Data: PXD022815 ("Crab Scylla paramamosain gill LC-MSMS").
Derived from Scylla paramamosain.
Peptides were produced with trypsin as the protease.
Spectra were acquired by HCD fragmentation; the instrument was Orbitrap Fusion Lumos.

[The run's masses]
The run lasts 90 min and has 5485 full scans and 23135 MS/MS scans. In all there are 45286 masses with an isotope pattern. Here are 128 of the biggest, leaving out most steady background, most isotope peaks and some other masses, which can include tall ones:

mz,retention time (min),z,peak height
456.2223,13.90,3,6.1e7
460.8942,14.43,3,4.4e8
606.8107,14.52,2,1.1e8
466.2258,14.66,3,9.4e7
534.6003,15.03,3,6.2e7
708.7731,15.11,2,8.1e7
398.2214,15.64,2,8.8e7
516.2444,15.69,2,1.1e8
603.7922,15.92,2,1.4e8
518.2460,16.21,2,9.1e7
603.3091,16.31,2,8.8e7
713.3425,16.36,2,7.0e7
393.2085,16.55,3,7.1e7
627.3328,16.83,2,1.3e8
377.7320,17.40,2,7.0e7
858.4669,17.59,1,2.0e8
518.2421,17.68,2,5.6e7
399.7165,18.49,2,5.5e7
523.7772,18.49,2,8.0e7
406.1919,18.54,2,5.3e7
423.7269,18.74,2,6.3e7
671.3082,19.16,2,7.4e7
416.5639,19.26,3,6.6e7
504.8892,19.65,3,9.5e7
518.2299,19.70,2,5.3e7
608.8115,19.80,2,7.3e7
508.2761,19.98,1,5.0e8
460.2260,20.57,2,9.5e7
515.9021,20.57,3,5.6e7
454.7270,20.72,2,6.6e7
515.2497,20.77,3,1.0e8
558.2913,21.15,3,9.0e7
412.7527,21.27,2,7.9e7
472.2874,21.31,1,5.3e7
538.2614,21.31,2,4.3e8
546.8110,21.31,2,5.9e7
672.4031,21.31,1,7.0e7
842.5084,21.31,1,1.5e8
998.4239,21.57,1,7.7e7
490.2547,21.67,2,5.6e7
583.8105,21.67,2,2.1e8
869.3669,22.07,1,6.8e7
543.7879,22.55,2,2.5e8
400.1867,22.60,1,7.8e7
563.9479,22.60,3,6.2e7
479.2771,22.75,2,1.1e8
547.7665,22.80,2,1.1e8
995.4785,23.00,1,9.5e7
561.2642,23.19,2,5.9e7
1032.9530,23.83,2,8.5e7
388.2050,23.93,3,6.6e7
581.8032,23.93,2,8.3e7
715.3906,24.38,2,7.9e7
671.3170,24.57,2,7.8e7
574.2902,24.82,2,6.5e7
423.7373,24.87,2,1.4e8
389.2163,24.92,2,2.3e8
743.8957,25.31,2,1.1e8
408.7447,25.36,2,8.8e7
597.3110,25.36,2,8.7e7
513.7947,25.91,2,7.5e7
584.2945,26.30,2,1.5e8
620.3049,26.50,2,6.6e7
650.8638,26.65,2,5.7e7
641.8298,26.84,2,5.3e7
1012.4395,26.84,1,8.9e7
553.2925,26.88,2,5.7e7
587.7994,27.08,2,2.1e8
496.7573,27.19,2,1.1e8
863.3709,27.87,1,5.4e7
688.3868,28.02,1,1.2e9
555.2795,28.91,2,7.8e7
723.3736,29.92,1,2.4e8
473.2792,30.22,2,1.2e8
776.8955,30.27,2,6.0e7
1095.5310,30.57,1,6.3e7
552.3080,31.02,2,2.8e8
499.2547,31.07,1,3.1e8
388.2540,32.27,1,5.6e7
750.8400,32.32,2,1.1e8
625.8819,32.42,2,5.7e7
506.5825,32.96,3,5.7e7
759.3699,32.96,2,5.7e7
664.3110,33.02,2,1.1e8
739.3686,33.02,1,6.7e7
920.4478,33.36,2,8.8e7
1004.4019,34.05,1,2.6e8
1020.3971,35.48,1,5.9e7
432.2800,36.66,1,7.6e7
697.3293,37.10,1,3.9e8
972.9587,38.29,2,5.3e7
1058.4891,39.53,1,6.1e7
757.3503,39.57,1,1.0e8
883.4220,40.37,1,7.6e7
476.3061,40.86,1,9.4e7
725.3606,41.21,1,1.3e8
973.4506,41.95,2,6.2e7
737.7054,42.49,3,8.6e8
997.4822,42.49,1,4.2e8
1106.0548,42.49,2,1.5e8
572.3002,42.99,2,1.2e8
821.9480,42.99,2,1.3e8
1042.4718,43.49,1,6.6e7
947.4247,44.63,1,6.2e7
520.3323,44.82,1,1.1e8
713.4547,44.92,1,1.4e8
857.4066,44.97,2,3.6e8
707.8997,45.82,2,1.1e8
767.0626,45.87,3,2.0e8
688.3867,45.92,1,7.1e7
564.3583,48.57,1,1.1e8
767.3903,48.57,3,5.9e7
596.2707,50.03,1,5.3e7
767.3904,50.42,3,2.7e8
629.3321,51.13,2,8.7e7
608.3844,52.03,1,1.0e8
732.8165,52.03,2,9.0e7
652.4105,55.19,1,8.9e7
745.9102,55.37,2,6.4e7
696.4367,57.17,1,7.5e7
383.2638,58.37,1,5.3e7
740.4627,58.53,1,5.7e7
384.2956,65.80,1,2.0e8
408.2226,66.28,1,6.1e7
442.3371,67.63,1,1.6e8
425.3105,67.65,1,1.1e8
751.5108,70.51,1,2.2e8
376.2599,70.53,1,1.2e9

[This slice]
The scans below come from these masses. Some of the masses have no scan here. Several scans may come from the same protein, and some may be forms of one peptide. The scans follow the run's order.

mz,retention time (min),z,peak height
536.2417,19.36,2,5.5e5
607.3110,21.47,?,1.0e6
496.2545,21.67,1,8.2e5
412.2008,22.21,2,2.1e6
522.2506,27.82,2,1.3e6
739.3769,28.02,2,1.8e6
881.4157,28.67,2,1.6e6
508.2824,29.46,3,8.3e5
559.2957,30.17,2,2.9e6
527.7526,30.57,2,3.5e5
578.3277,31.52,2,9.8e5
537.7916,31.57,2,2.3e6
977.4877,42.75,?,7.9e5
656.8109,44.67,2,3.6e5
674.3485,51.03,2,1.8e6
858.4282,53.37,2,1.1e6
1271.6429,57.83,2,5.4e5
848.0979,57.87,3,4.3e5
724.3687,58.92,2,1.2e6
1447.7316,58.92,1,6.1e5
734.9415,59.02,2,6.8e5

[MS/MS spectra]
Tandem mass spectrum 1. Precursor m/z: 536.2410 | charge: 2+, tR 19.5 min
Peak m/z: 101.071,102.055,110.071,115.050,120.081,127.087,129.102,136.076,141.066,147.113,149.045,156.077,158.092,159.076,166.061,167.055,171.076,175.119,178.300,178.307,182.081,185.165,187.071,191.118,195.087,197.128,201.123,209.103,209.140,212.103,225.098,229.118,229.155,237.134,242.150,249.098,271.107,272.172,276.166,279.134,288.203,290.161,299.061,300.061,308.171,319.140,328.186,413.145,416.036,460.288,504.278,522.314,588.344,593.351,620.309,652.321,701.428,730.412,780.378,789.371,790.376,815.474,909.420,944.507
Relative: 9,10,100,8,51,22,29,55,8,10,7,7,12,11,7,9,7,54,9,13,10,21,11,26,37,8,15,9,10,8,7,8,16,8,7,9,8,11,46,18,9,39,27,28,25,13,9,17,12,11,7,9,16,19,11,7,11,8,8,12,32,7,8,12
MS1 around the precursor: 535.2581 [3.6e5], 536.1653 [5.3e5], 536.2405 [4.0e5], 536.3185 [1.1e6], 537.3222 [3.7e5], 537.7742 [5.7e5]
Assigned peaks: y1 = 175.119, y2 = 276.166, y4 = 504.278, y1-NH3 = 158.092, y7-CH4SO = 789.371, a2 = 191.118, F immonium = 120.081
Leading candidate: AFSM(ox)DLDTR (confidence 40%); none of these (confidence 60%)
Protein: Discoidal lipoprotein and beta-glucan binding protein (A0A7T1ND56), if the peptide is right

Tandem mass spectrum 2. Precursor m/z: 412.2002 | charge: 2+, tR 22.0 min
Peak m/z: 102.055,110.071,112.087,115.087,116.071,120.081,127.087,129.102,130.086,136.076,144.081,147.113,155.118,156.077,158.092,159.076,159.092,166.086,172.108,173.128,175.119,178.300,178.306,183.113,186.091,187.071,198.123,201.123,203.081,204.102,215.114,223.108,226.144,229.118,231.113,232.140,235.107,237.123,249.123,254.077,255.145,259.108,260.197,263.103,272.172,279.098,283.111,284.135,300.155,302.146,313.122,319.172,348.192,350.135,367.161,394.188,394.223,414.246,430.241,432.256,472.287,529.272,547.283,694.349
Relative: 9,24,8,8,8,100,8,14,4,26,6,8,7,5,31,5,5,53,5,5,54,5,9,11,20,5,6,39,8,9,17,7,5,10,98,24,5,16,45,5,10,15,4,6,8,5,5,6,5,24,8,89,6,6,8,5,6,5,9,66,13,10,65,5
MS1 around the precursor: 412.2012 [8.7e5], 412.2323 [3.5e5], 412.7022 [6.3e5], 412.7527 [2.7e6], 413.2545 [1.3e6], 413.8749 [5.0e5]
Assigned peaks: y1 = 175.119, y2 = 232.140, y3 = 319.172, y4 = 432.256, y5 = 547.283, y6 = 694.349, y1-NH3 = 158.092, y2-NH3 = 215.114, y3-NH3 = 302.146, y4-H2O = 414.246, y5-H2O = 529.272, b2-H2O = 259.108, a1 = 102.055, a2 = 249.123, internal LS-CO = 173.128, internal LS-H2O = 183.113, internal LS = 201.123, internal DL = 229.118, internal FD-CO = 235.107, internal FD = 263.103, R-NH3 immonium = 112.087, F immonium = 120.081
Leading candidate: EFDLSGR (confidence 99%)
Protein: Discoidal lipoprotein and beta-glucan binding protein (A0A7T1ND56)

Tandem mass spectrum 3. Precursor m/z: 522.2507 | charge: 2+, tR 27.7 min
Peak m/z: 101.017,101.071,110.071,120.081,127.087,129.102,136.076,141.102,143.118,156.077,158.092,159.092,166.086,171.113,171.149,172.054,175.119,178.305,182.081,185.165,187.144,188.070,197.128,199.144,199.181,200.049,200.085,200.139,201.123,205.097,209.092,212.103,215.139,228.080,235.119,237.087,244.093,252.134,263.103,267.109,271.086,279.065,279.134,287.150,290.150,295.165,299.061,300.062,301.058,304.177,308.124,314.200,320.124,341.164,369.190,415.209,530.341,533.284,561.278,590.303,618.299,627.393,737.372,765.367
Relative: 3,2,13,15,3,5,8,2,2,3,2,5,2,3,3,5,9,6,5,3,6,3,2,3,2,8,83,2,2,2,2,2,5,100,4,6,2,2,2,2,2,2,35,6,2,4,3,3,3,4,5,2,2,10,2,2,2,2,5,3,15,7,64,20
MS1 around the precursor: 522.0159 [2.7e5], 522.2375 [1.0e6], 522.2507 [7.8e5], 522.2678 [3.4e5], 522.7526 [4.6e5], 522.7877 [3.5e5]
Assigned peaks: y1 = 182.081, y2 = 279.134, b2 = 304.177, b4 = 561.278, b5 = 618.299, b6 = 765.367, b2-NH3 = 287.150, b3-NH3 = 415.209, a4 = 533.284, a5 = 590.303, a6 = 737.372, Q immonium = 101.071, F immonium = 120.081, Y immonium = 136.076
Leading candidate: FRQEGFPY (confidence 98%)
Protein: Clotting protein (A0A3G1VUM8)

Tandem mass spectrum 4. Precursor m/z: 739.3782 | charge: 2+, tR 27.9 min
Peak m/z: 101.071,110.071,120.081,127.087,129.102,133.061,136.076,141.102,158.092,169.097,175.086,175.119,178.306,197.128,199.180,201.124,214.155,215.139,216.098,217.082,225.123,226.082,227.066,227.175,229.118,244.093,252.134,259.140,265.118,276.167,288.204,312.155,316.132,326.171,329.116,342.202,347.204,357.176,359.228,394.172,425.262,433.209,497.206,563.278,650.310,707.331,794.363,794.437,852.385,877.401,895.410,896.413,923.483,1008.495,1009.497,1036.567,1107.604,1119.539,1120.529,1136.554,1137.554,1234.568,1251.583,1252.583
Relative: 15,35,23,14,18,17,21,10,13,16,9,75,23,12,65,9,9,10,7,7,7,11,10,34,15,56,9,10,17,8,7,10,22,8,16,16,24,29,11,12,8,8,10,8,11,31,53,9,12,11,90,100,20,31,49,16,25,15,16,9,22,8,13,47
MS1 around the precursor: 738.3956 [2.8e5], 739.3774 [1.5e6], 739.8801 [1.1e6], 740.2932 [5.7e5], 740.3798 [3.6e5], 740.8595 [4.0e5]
Assigned peaks: y1 = 175.119, y2 = 276.167, y3 = 347.204, y5 = 563.278, y6 = 650.310, y7 = 707.331, y8 = 794.363, y9 = 895.410, y10 = 1008.495, y11 = 1136.554, y12 = 1251.583, b2 = 227.175, b3 = 342.202, y1-NH3 = 158.092, y2-NH3 = 259.140, y9-H2O = 877.401, a2 = 199.180, internal LDQ = 357.176, Q immonium = 101.071, y9+i = 896.413
Leading candidate: ILDQLTSGSSEATR (confidence 99%)
Protein: Peptidase M14 domain-containing protein (O3P69_008811, A0AAW0TRR6)

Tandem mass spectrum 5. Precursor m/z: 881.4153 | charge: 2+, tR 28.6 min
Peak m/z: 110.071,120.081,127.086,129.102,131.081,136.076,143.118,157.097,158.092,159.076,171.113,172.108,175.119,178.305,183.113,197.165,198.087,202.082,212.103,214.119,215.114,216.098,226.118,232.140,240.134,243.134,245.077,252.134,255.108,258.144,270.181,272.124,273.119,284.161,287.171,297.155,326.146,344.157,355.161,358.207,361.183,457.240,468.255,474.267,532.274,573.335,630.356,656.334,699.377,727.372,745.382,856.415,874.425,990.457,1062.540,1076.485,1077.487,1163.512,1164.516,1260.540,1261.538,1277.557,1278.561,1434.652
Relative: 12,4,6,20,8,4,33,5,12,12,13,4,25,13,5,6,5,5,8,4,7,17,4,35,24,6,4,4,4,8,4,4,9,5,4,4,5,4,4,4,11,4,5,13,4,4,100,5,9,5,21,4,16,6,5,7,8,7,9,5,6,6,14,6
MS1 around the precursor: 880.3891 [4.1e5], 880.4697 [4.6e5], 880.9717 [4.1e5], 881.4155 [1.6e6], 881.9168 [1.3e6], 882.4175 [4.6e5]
Assigned peaks: y1 = 175.119, y2 = 232.140, y3 = 361.183, y4 = 474.267, y5 = 573.335, y6 = 630.356, y7 = 745.382, y8 = 874.425, y10 = 1076.485, y11 = 1163.512, y12 = 1277.557, b2 = 171.113, b3 = 258.144, y1-NH3 = 158.092, y2-NH3 = 215.114, y3-NH3 = 344.157, y4-NH3 = 457.240, y7-H2O = 727.372, y8-H2O = 856.415, y12-NH3 = 1260.540, b3-H2O = 240.134, a2 = 143.118, internal GV-CO = 129.102, internal SA-CO = 131.081, internal GV = 157.097, internal SA = 159.076, internal SAG-H2O = 198.087, internal NS = 202.082, internal VN = 214.119, internal SAG = 216.098, internal LE = 243.134, internal DE = 245.077, internal GVL = 270.181, internal N(deam)GV = 272.124, y10+i = 1077.487, y11+i = 1164.516, y12-NH3+i = 1261.538
Leading candidate: GISAGVNSSDEN(deam)GVLEGR (confidence 99%)
Protein: protein-glutamine gamma-glutamyltransferase (O3P69_015979, A0AAW0T978)

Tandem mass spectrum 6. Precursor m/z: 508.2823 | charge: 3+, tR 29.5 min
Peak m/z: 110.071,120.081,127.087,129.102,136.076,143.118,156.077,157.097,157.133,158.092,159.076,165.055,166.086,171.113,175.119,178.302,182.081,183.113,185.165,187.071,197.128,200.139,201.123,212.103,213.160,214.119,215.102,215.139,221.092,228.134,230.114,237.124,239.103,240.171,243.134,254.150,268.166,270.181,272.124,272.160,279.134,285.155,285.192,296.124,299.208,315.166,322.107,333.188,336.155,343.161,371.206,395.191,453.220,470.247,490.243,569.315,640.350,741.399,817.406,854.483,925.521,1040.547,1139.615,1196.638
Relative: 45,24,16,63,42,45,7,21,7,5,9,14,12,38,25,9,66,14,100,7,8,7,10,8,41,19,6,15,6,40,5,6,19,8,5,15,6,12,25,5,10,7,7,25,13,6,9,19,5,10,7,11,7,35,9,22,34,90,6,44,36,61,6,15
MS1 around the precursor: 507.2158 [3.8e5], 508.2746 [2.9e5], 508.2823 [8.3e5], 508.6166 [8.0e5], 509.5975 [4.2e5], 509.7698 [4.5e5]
Assigned peaks: y1 = 175.119, y3 = 333.188, y4 = 470.247, y5 = 569.315, y6 = 640.350, y7 = 741.399, y7²⁺ = 371.206, y8 = 854.483, y9 = 925.521, y10 = 1040.547, y11 = 1139.615, y12 = 1196.638, b2 = 171.113, b3 = 228.134, y1-NH3 = 158.092, y4-NH3 = 453.220, a2 = 143.118, a3 = 200.139, internal GV-CO = 129.102, internal GV = 157.097, internal GT = 159.076, internal DA = 187.071, internal LT-H2O = 197.128, internal GVG = 214.119, internal VD = 215.102, internal LT = 215.139, internal TAV-H2O = 254.150, internal GVD = 272.124, internal TAV = 272.160, internal AGVG = 285.155, internal GVDA = 343.161, H immonium = 110.071
Leading candidate: VAGVGVDALTAVHGTR (confidence 99%)
Protein: Peptidase M14 domain-containing protein (O3P69_008811, A0AAW0TRR6)

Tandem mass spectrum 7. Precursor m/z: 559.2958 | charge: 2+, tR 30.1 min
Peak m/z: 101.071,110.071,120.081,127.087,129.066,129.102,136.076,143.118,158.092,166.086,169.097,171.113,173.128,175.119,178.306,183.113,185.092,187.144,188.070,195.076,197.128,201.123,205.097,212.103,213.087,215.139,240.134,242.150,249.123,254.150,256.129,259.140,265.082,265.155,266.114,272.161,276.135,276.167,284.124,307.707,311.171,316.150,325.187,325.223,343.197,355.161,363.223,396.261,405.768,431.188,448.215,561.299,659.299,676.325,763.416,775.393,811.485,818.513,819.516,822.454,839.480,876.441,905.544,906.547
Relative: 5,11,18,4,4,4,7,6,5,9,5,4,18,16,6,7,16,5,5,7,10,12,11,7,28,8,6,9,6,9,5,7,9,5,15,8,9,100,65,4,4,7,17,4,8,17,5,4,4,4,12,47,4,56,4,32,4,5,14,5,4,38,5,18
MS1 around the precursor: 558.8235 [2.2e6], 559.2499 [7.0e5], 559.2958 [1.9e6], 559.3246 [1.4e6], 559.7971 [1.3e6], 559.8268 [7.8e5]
Assigned peaks: y1 = 175.119, y2 = 276.167, y4 = 448.215, y5 = 561.299, y6 = 676.325, y7 = 775.393, y8 = 876.441, b2 = 129.066, b3 = 242.150, b4 = 343.197, y1-NH3 = 158.092, y2-NH3 = 259.140, y4-NH3 = 431.188, y6-NH3 = 659.299, b4-H2O = 325.187, a2 = 101.071, internal GL-CO = 143.118, internal GL = 171.113, internal TV-CO = 173.128, internal TV-H2O = 183.113, internal LT-CO = 187.144, internal LT-H2O = 197.128, internal TV = 201.123, internal LT = 215.139, internal GLT-H2O = 254.150, internal GLT = 272.161, internal TVD = 316.150
Leading candidate: AGLTVDIGDTR (confidence 99%)
Protein: Discoidal lipoprotein and beta-glucan binding protein (A0A7T1ND56)

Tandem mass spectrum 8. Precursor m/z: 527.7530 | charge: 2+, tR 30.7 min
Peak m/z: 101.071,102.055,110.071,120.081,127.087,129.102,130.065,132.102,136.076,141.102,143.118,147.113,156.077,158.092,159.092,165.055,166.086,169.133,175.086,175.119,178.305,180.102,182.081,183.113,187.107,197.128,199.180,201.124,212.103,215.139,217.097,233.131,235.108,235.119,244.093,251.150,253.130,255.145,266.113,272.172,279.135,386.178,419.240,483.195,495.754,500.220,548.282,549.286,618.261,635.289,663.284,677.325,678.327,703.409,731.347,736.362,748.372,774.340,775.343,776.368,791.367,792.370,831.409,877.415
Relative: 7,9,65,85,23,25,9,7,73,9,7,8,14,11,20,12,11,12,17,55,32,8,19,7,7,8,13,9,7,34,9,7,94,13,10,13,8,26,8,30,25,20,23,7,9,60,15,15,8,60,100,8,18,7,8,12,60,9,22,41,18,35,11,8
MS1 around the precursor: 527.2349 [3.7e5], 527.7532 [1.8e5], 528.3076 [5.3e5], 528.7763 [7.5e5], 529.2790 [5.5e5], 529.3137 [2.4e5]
Assigned peaks: y1 = 132.102, y2 = 279.135, b3 = 386.178, b4 = 500.220, b5 = 663.284, b6 = 776.368, y2-CH4SO = 215.139, b4-NH3 = 483.195, a5 = 635.289, a6 = 748.372, prec-CH4SO²⁺ = 495.754, Y immonium = 136.076
Leading candidate: RNDNYLM(ox)L (confidence 99%)
Protein: Discoidal lipoprotein and beta-glucan binding protein (A0A7T1ND56)

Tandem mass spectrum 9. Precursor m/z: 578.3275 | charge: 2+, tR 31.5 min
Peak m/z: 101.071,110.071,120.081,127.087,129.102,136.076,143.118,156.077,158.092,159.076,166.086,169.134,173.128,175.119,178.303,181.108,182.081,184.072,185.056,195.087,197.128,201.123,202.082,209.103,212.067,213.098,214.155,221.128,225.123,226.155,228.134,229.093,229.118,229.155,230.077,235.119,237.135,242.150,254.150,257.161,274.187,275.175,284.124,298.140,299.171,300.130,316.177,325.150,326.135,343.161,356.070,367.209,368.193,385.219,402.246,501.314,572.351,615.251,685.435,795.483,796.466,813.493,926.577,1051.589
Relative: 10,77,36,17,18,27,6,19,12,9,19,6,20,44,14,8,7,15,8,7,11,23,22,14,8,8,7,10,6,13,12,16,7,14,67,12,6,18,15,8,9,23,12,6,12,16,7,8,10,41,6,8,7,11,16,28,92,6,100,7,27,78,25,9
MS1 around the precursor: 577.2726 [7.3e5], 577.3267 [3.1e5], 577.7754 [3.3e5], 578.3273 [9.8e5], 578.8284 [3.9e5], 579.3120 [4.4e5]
Assigned peaks: y1 = 175.119, y2 = 274.187, y3 = 402.246, y4 = 501.314, y5 = 572.351, y6 = 685.435, y7 = 813.493, y8 = 926.577, b2 = 230.077, b3 = 343.161, y1-NH3 = 158.092, y2-NH3 = 257.161, y3-NH3 = 385.219, y7-NH3 = 796.466, b2-H2O = 212.067, b3-H2O = 325.150, b3-NH3 = 326.135, a2 = 202.082, internal DL-CO = 201.123, internal LQ-CO = 214.155, internal VQ = 228.134, internal DL = 229.118, internal LQ = 242.150, internal AVQ = 299.171, Q immonium = 101.071
Leading candidate: NDLQIAVQVR (confidence 99%)
Protein: Clotting protein (A0A3G1VUM8)

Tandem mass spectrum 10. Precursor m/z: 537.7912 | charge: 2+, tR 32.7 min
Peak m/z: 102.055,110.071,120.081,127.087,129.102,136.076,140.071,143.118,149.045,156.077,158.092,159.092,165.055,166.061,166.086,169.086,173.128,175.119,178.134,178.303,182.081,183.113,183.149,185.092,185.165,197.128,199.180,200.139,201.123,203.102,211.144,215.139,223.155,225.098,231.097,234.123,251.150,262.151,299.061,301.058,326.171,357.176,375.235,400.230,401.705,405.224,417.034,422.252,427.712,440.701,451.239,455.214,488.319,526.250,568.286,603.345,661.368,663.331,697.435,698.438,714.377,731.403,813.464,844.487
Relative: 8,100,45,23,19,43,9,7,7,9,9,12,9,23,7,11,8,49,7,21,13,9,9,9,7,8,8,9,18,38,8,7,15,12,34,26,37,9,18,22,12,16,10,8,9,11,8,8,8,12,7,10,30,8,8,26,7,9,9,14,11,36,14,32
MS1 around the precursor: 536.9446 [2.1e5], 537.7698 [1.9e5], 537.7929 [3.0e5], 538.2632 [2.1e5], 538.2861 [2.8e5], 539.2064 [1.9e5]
Assigned peaks: y1 = 175.119, y2 = 262.151, y3 = 375.235, y4 = 488.319, y5 = 603.345, y6 = 731.403, y7 = 844.487, b2 = 231.097, y1-NH3 = 158.092, y6-NH3 = 714.377, b3-H2O = 326.171, b4-NH3 = 455.214, a2 = 203.102, internal IQD = 357.176, E immonium = 102.055
Leading candidate: TEIQDIISR (confidence 99%)
Protein: Clotting protein (A0A3G1VUM8)

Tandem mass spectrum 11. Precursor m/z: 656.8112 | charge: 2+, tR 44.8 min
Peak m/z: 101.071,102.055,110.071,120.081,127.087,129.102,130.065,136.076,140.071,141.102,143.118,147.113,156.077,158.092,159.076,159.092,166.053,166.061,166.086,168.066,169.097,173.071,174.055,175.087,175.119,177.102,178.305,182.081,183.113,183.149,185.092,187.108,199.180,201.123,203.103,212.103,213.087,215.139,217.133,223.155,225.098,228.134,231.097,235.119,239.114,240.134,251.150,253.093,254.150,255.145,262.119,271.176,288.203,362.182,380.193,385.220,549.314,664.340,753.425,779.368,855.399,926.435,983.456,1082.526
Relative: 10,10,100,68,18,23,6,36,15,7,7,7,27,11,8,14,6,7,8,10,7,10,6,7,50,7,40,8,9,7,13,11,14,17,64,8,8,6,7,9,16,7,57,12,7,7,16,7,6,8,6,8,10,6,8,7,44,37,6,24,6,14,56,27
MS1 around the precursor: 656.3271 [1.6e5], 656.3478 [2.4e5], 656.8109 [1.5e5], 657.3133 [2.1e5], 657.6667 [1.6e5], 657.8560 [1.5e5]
Assigned peaks: y1 = 175.119, y2 = 288.203, y4 = 549.314, y5 = 664.340, y6 = 779.368, y7 = 926.435, y8 = 983.456, y9 = 1082.526, b2 = 231.097, y1-NH3 = 158.092, y2-NH3 = 271.176, y3-NH3 = 385.220, b2-H2O = 213.087, a2 = 203.103, internal NL = 228.134, internal FN = 262.119, E immonium = 102.055, F immonium = 120.081
Leading candidate: TEVGFDDFNLR (confidence 99%)
Protein: Discoidal lipoprotein and beta-glucan binding protein (A0A7T1ND56)

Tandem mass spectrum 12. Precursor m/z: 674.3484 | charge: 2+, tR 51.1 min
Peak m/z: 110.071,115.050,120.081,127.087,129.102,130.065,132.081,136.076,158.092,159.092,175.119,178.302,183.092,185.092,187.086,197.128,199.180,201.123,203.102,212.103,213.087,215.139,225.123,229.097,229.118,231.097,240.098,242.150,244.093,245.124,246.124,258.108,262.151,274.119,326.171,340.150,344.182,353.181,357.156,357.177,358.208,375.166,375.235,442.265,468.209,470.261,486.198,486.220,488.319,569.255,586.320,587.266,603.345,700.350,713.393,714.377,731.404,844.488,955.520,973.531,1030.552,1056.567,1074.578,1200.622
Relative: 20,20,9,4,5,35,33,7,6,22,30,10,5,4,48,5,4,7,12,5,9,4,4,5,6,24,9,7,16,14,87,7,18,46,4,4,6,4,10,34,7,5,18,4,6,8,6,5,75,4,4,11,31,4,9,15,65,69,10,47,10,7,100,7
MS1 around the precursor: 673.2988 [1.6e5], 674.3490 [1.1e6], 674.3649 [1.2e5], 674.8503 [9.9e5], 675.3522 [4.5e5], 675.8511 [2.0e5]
Relative to scan 10, the neutral mass is about 273.11 Da heavier. The peaks in common include scan 10's y1, y2, y3, y4, y5, y6 and y7.
Assigned peaks: y1 = 175.119, y2 = 262.151, y3 = 375.235, y4 = 488.319, y5 = 603.345, y6 = 731.404, y7 = 844.488, y8 = 973.531, y9 = 1074.578, b2 = 274.119, b3 = 375.166, y1-NH3 = 158.092, y2-NH3 = 245.124, y3-NH3 = 358.208, y5-NH3 = 586.320, y6-H2O = 713.393, y6-NH3 = 714.377, y8-H2O = 955.520, y9-H2O = 1056.567, b3-H2O = 357.156, b4-H2O = 486.198, a2 = 246.124, internal IS = 201.123, internal TE-CO = 203.102, internal TE-H2O = 213.087, internal DI = 229.118, internal TE = 231.097, internal IQ = 242.150, internal QD = 244.093, internal TEI-H2O = 326.171, internal TEI = 344.182, internal IQD = 357.177, internal IQDI = 470.261, internal EIQD = 486.220, W immonium = 159.092
Leading candidate: SWTEIQDIISR (confidence 99%)
Protein: Clotting protein (A0A3G1VUM8)

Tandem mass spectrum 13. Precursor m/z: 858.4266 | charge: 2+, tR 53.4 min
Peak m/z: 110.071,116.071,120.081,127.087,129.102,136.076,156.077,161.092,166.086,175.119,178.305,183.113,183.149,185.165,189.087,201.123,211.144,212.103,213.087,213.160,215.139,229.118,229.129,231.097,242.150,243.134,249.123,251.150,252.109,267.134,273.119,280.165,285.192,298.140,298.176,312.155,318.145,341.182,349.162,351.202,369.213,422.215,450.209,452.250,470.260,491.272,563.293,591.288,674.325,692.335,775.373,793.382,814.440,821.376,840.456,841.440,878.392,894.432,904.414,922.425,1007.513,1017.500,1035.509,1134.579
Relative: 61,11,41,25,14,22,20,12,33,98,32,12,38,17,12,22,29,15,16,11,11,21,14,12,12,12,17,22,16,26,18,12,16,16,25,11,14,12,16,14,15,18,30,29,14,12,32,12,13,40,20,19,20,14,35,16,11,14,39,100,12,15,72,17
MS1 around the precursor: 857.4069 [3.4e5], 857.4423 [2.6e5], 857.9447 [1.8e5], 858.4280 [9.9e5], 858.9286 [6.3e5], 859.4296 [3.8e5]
Assigned peaks: y1 = 166.086, y2 = 267.134, b4 = 450.209, b5 = 563.293, b6 = 692.335, b7 = 793.382, b8 = 922.425, b9 = 1035.509, b10 = 1134.579, y2-H2O = 249.123, b6-H2O = 674.325, b7-H2O = 775.373, b8-H2O = 904.414, b9-H2O = 1017.500, a4 = 422.215, a8 = 894.432, a9 = 1007.513, internal PNH = 349.162, internal PNHLE = 591.288, H immonium = 110.071, F immonium = 120.081
Leading candidate: TPNHLETELVLDSTF (confidence 99%)
Protein: Discoidal lipoprotein and beta-glucan binding protein (A0A7T1ND56)

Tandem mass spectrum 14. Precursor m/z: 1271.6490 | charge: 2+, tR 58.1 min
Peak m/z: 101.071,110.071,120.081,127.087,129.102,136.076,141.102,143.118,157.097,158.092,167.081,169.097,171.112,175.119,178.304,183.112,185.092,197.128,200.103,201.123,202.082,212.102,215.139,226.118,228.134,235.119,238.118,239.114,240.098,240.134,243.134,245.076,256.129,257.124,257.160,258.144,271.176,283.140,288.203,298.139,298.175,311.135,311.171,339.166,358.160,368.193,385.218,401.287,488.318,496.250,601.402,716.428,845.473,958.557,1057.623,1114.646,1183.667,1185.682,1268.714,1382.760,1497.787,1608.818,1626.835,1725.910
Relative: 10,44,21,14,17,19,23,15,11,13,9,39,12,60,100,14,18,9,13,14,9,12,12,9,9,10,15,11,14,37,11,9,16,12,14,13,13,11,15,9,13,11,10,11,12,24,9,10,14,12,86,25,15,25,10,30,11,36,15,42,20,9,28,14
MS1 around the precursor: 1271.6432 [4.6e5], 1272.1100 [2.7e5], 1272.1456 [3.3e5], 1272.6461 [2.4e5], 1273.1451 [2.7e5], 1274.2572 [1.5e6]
Assigned peaks: y1 = 175.119, y2 = 288.203, y3 = 401.287, y4 = 488.318, y5 = 601.402, y6 = 716.428, y7 = 845.473, y8 = 958.557, y9 = 1057.623, y10 = 1114.646, y11 = 1185.682, b2 = 171.112, b3 = 258.144, y1-NH3 = 158.092, y2-NH3 = 271.176, y12-CH4SO = 1268.714, y13-CH4SO = 1382.760, y14-CH4SO = 1497.787, y15-CH4SO = 1626.835, y16-CH4SO = 1725.910, b3-H2O = 240.134, a2 = 143.118, internal AGV = 228.134, internal SPA-H2O = 238.118, internal SPA = 256.129, internal LSP = 298.175, internal LED = 358.160, internal PAAQ = 368.193, internal PAAQQ = 496.250, Q immonium = 101.071
Leading candidate: GLSPAAQQVEDNM(ox)AGVLEDLSIIR (confidence 98%)
Protein: Clotting protein (A0A3G1VUM8)

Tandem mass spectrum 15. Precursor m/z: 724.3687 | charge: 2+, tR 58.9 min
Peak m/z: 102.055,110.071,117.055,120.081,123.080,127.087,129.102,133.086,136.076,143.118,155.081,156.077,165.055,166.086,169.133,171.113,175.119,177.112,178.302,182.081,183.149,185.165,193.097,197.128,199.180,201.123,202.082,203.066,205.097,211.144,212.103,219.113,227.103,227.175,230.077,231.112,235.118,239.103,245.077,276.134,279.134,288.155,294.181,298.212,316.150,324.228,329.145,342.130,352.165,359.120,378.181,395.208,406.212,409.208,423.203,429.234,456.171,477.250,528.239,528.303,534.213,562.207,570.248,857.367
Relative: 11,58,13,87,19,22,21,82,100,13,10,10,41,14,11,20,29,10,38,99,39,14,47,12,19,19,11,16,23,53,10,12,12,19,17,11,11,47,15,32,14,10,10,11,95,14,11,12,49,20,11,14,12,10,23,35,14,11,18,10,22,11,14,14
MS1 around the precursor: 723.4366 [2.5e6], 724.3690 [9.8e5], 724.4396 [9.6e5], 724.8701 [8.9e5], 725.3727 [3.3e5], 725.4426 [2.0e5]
Assigned peaks: y1 = 182.081, y2 = 239.103, b2 = 203.066, b3 = 316.150, b4 = 429.234, b5 = 528.303, a3 = 288.155, internal PLI = 324.228, internal VND = 329.145, internal DEP = 342.130, internal NDE = 359.120, internal NDEP = 456.171, E immonium = 102.055, Y immonium = 136.076
Leading candidate: SDILVNDEPLIGY (confidence 99%)
Protein: Clotting protein (A0A3G1VUM8)

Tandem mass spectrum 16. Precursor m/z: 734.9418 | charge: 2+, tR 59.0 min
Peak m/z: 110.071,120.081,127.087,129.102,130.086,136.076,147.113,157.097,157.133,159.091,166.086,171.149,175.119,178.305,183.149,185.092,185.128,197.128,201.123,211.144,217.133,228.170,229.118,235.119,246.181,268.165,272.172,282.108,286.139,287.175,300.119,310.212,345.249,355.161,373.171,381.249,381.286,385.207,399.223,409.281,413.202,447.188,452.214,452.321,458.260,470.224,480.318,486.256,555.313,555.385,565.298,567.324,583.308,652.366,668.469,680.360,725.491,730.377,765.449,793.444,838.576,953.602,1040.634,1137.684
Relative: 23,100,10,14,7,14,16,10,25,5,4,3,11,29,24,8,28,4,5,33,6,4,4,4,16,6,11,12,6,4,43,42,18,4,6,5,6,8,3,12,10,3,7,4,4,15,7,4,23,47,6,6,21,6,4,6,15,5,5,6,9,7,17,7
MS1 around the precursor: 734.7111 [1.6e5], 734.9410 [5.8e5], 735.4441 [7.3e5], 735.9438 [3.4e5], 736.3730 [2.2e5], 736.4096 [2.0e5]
Assigned peaks: y1 = 147.113, y2 = 246.181, y3 = 345.249, y5 = 555.385, y6 = 668.469, y7 = 725.491, y8 = 838.576, y9 = 953.602, y10 = 1040.634, y11 = 1137.684, b2 = 185.128, y1-H2O = 129.102, y1-NH3 = 130.086, y2-H2O = 228.170, a2 = 157.133, internal GLP = 268.165, internal PSD-H2O = 282.108, internal DLG = 286.139, internal PSD = 300.119, internal PIV = 310.212, internal SDLG = 373.171, internal LGLP = 381.249, internal DLGL = 399.223, internal PIVV = 409.281, internal PSDL = 413.202, internal FPSD = 447.188, internal PSDLG = 470.224, internal PSDLGL = 583.308, F immonium = 120.081
Leading candidate: LAFPSDLGLPIVVK (confidence 99%)
Protein: Clotting protein (A0A3G1VUM8)

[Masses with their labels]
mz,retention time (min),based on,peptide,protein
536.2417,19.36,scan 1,AFSM(ox)DLDTR (only a guess),"Discoidal lipoprotein and beta-glucan binding protein (A0A7T1ND56), if the peptide is right"
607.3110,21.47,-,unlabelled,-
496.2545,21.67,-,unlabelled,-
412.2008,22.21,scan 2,EFDLSGR,Discoidal lipoprotein and beta-glucan binding protein (A0A7T1ND56)
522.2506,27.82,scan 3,FRQEGFPY,Clotting protein (A0A3G1VUM8)
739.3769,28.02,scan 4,ILDQLTSGSSEATR,Peptidase M14 domain-containing protein (A0AAW0TRR6)
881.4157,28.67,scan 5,GISAGVNSSDEN(deam)GVLEGR,protein-glutamine gamma-glutamyltransferase (A0AAW0T978)
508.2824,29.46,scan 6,VAGVGVDALTAVHGTR,Peptidase M14 domain-containing protein (A0AAW0TRR6)
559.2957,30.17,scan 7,AGLTVDIGDTR,Discoidal lipoprotein and beta-glucan binding protein (A0A7T1ND56)
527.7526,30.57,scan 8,RNDNYLM(ox)L,Discoidal lipoprotein and beta-glucan binding protein (A0A7T1ND56)
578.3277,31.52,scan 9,NDLQIAVQVR,Clotting protein (A0A3G1VUM8)
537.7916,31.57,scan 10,TEIQDIISR,Clotting protein (A0A3G1VUM8)
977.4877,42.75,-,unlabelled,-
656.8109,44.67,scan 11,TEVGFDDFNLR,Discoidal lipoprotein and beta-glucan binding protein (A0A7T1ND56)
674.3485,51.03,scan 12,SWTEIQDIISR,Clotting protein (A0A3G1VUM8)
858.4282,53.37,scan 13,TPNHLETELVLDSTF,Discoidal lipoprotein and beta-glucan binding protein (A0A7T1ND56)
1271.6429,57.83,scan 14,GLSPAAQQVEDNM(ox)AGVLEDLSIIR,Clotting protein (A0A3G1VUM8)
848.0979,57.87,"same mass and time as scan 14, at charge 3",GLSPAAQQVEDNM(ox)AGVLEDLSIIR,Clotting protein (A0A3G1VUM8)
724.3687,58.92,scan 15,SDILVNDEPLIGY,Clotting protein (A0A3G1VUM8)
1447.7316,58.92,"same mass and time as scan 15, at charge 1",SDILVNDEPLIGY,Clotting protein (A0A3G1VUM8)
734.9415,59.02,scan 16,LAFPSDLGLPIVVK,Clotting protein (A0A3G1VUM8)

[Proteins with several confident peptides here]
- Scans 2, 7, 8, 11 and 13: 5 peptides of Discoidal lipoprotein and beta-glucan binding protein (A0A7T1ND56). These scans cover residues 3046-3053, 3396-3402, 3698-3712, 3896-3906 and 4108-4118 of its 4831 residues. Scan 1 may belong here too.
- Scans 3, 9, 10, 12, 14, 15 and 16: 7 peptides of Clotting protein (A0A3G1VUM8). These scans cover residues 84-91, 358-381, 407-417, 846-859, 1405-1414 and 1437-1449 of its 1537 residues.
- Scans 4 and 6: 2 peptides of Peptidase M14 domain-containing protein (O3P69_008811, A0AAW0TRR6). These scans cover residues 186-199 and 322-337 of its 592 residues.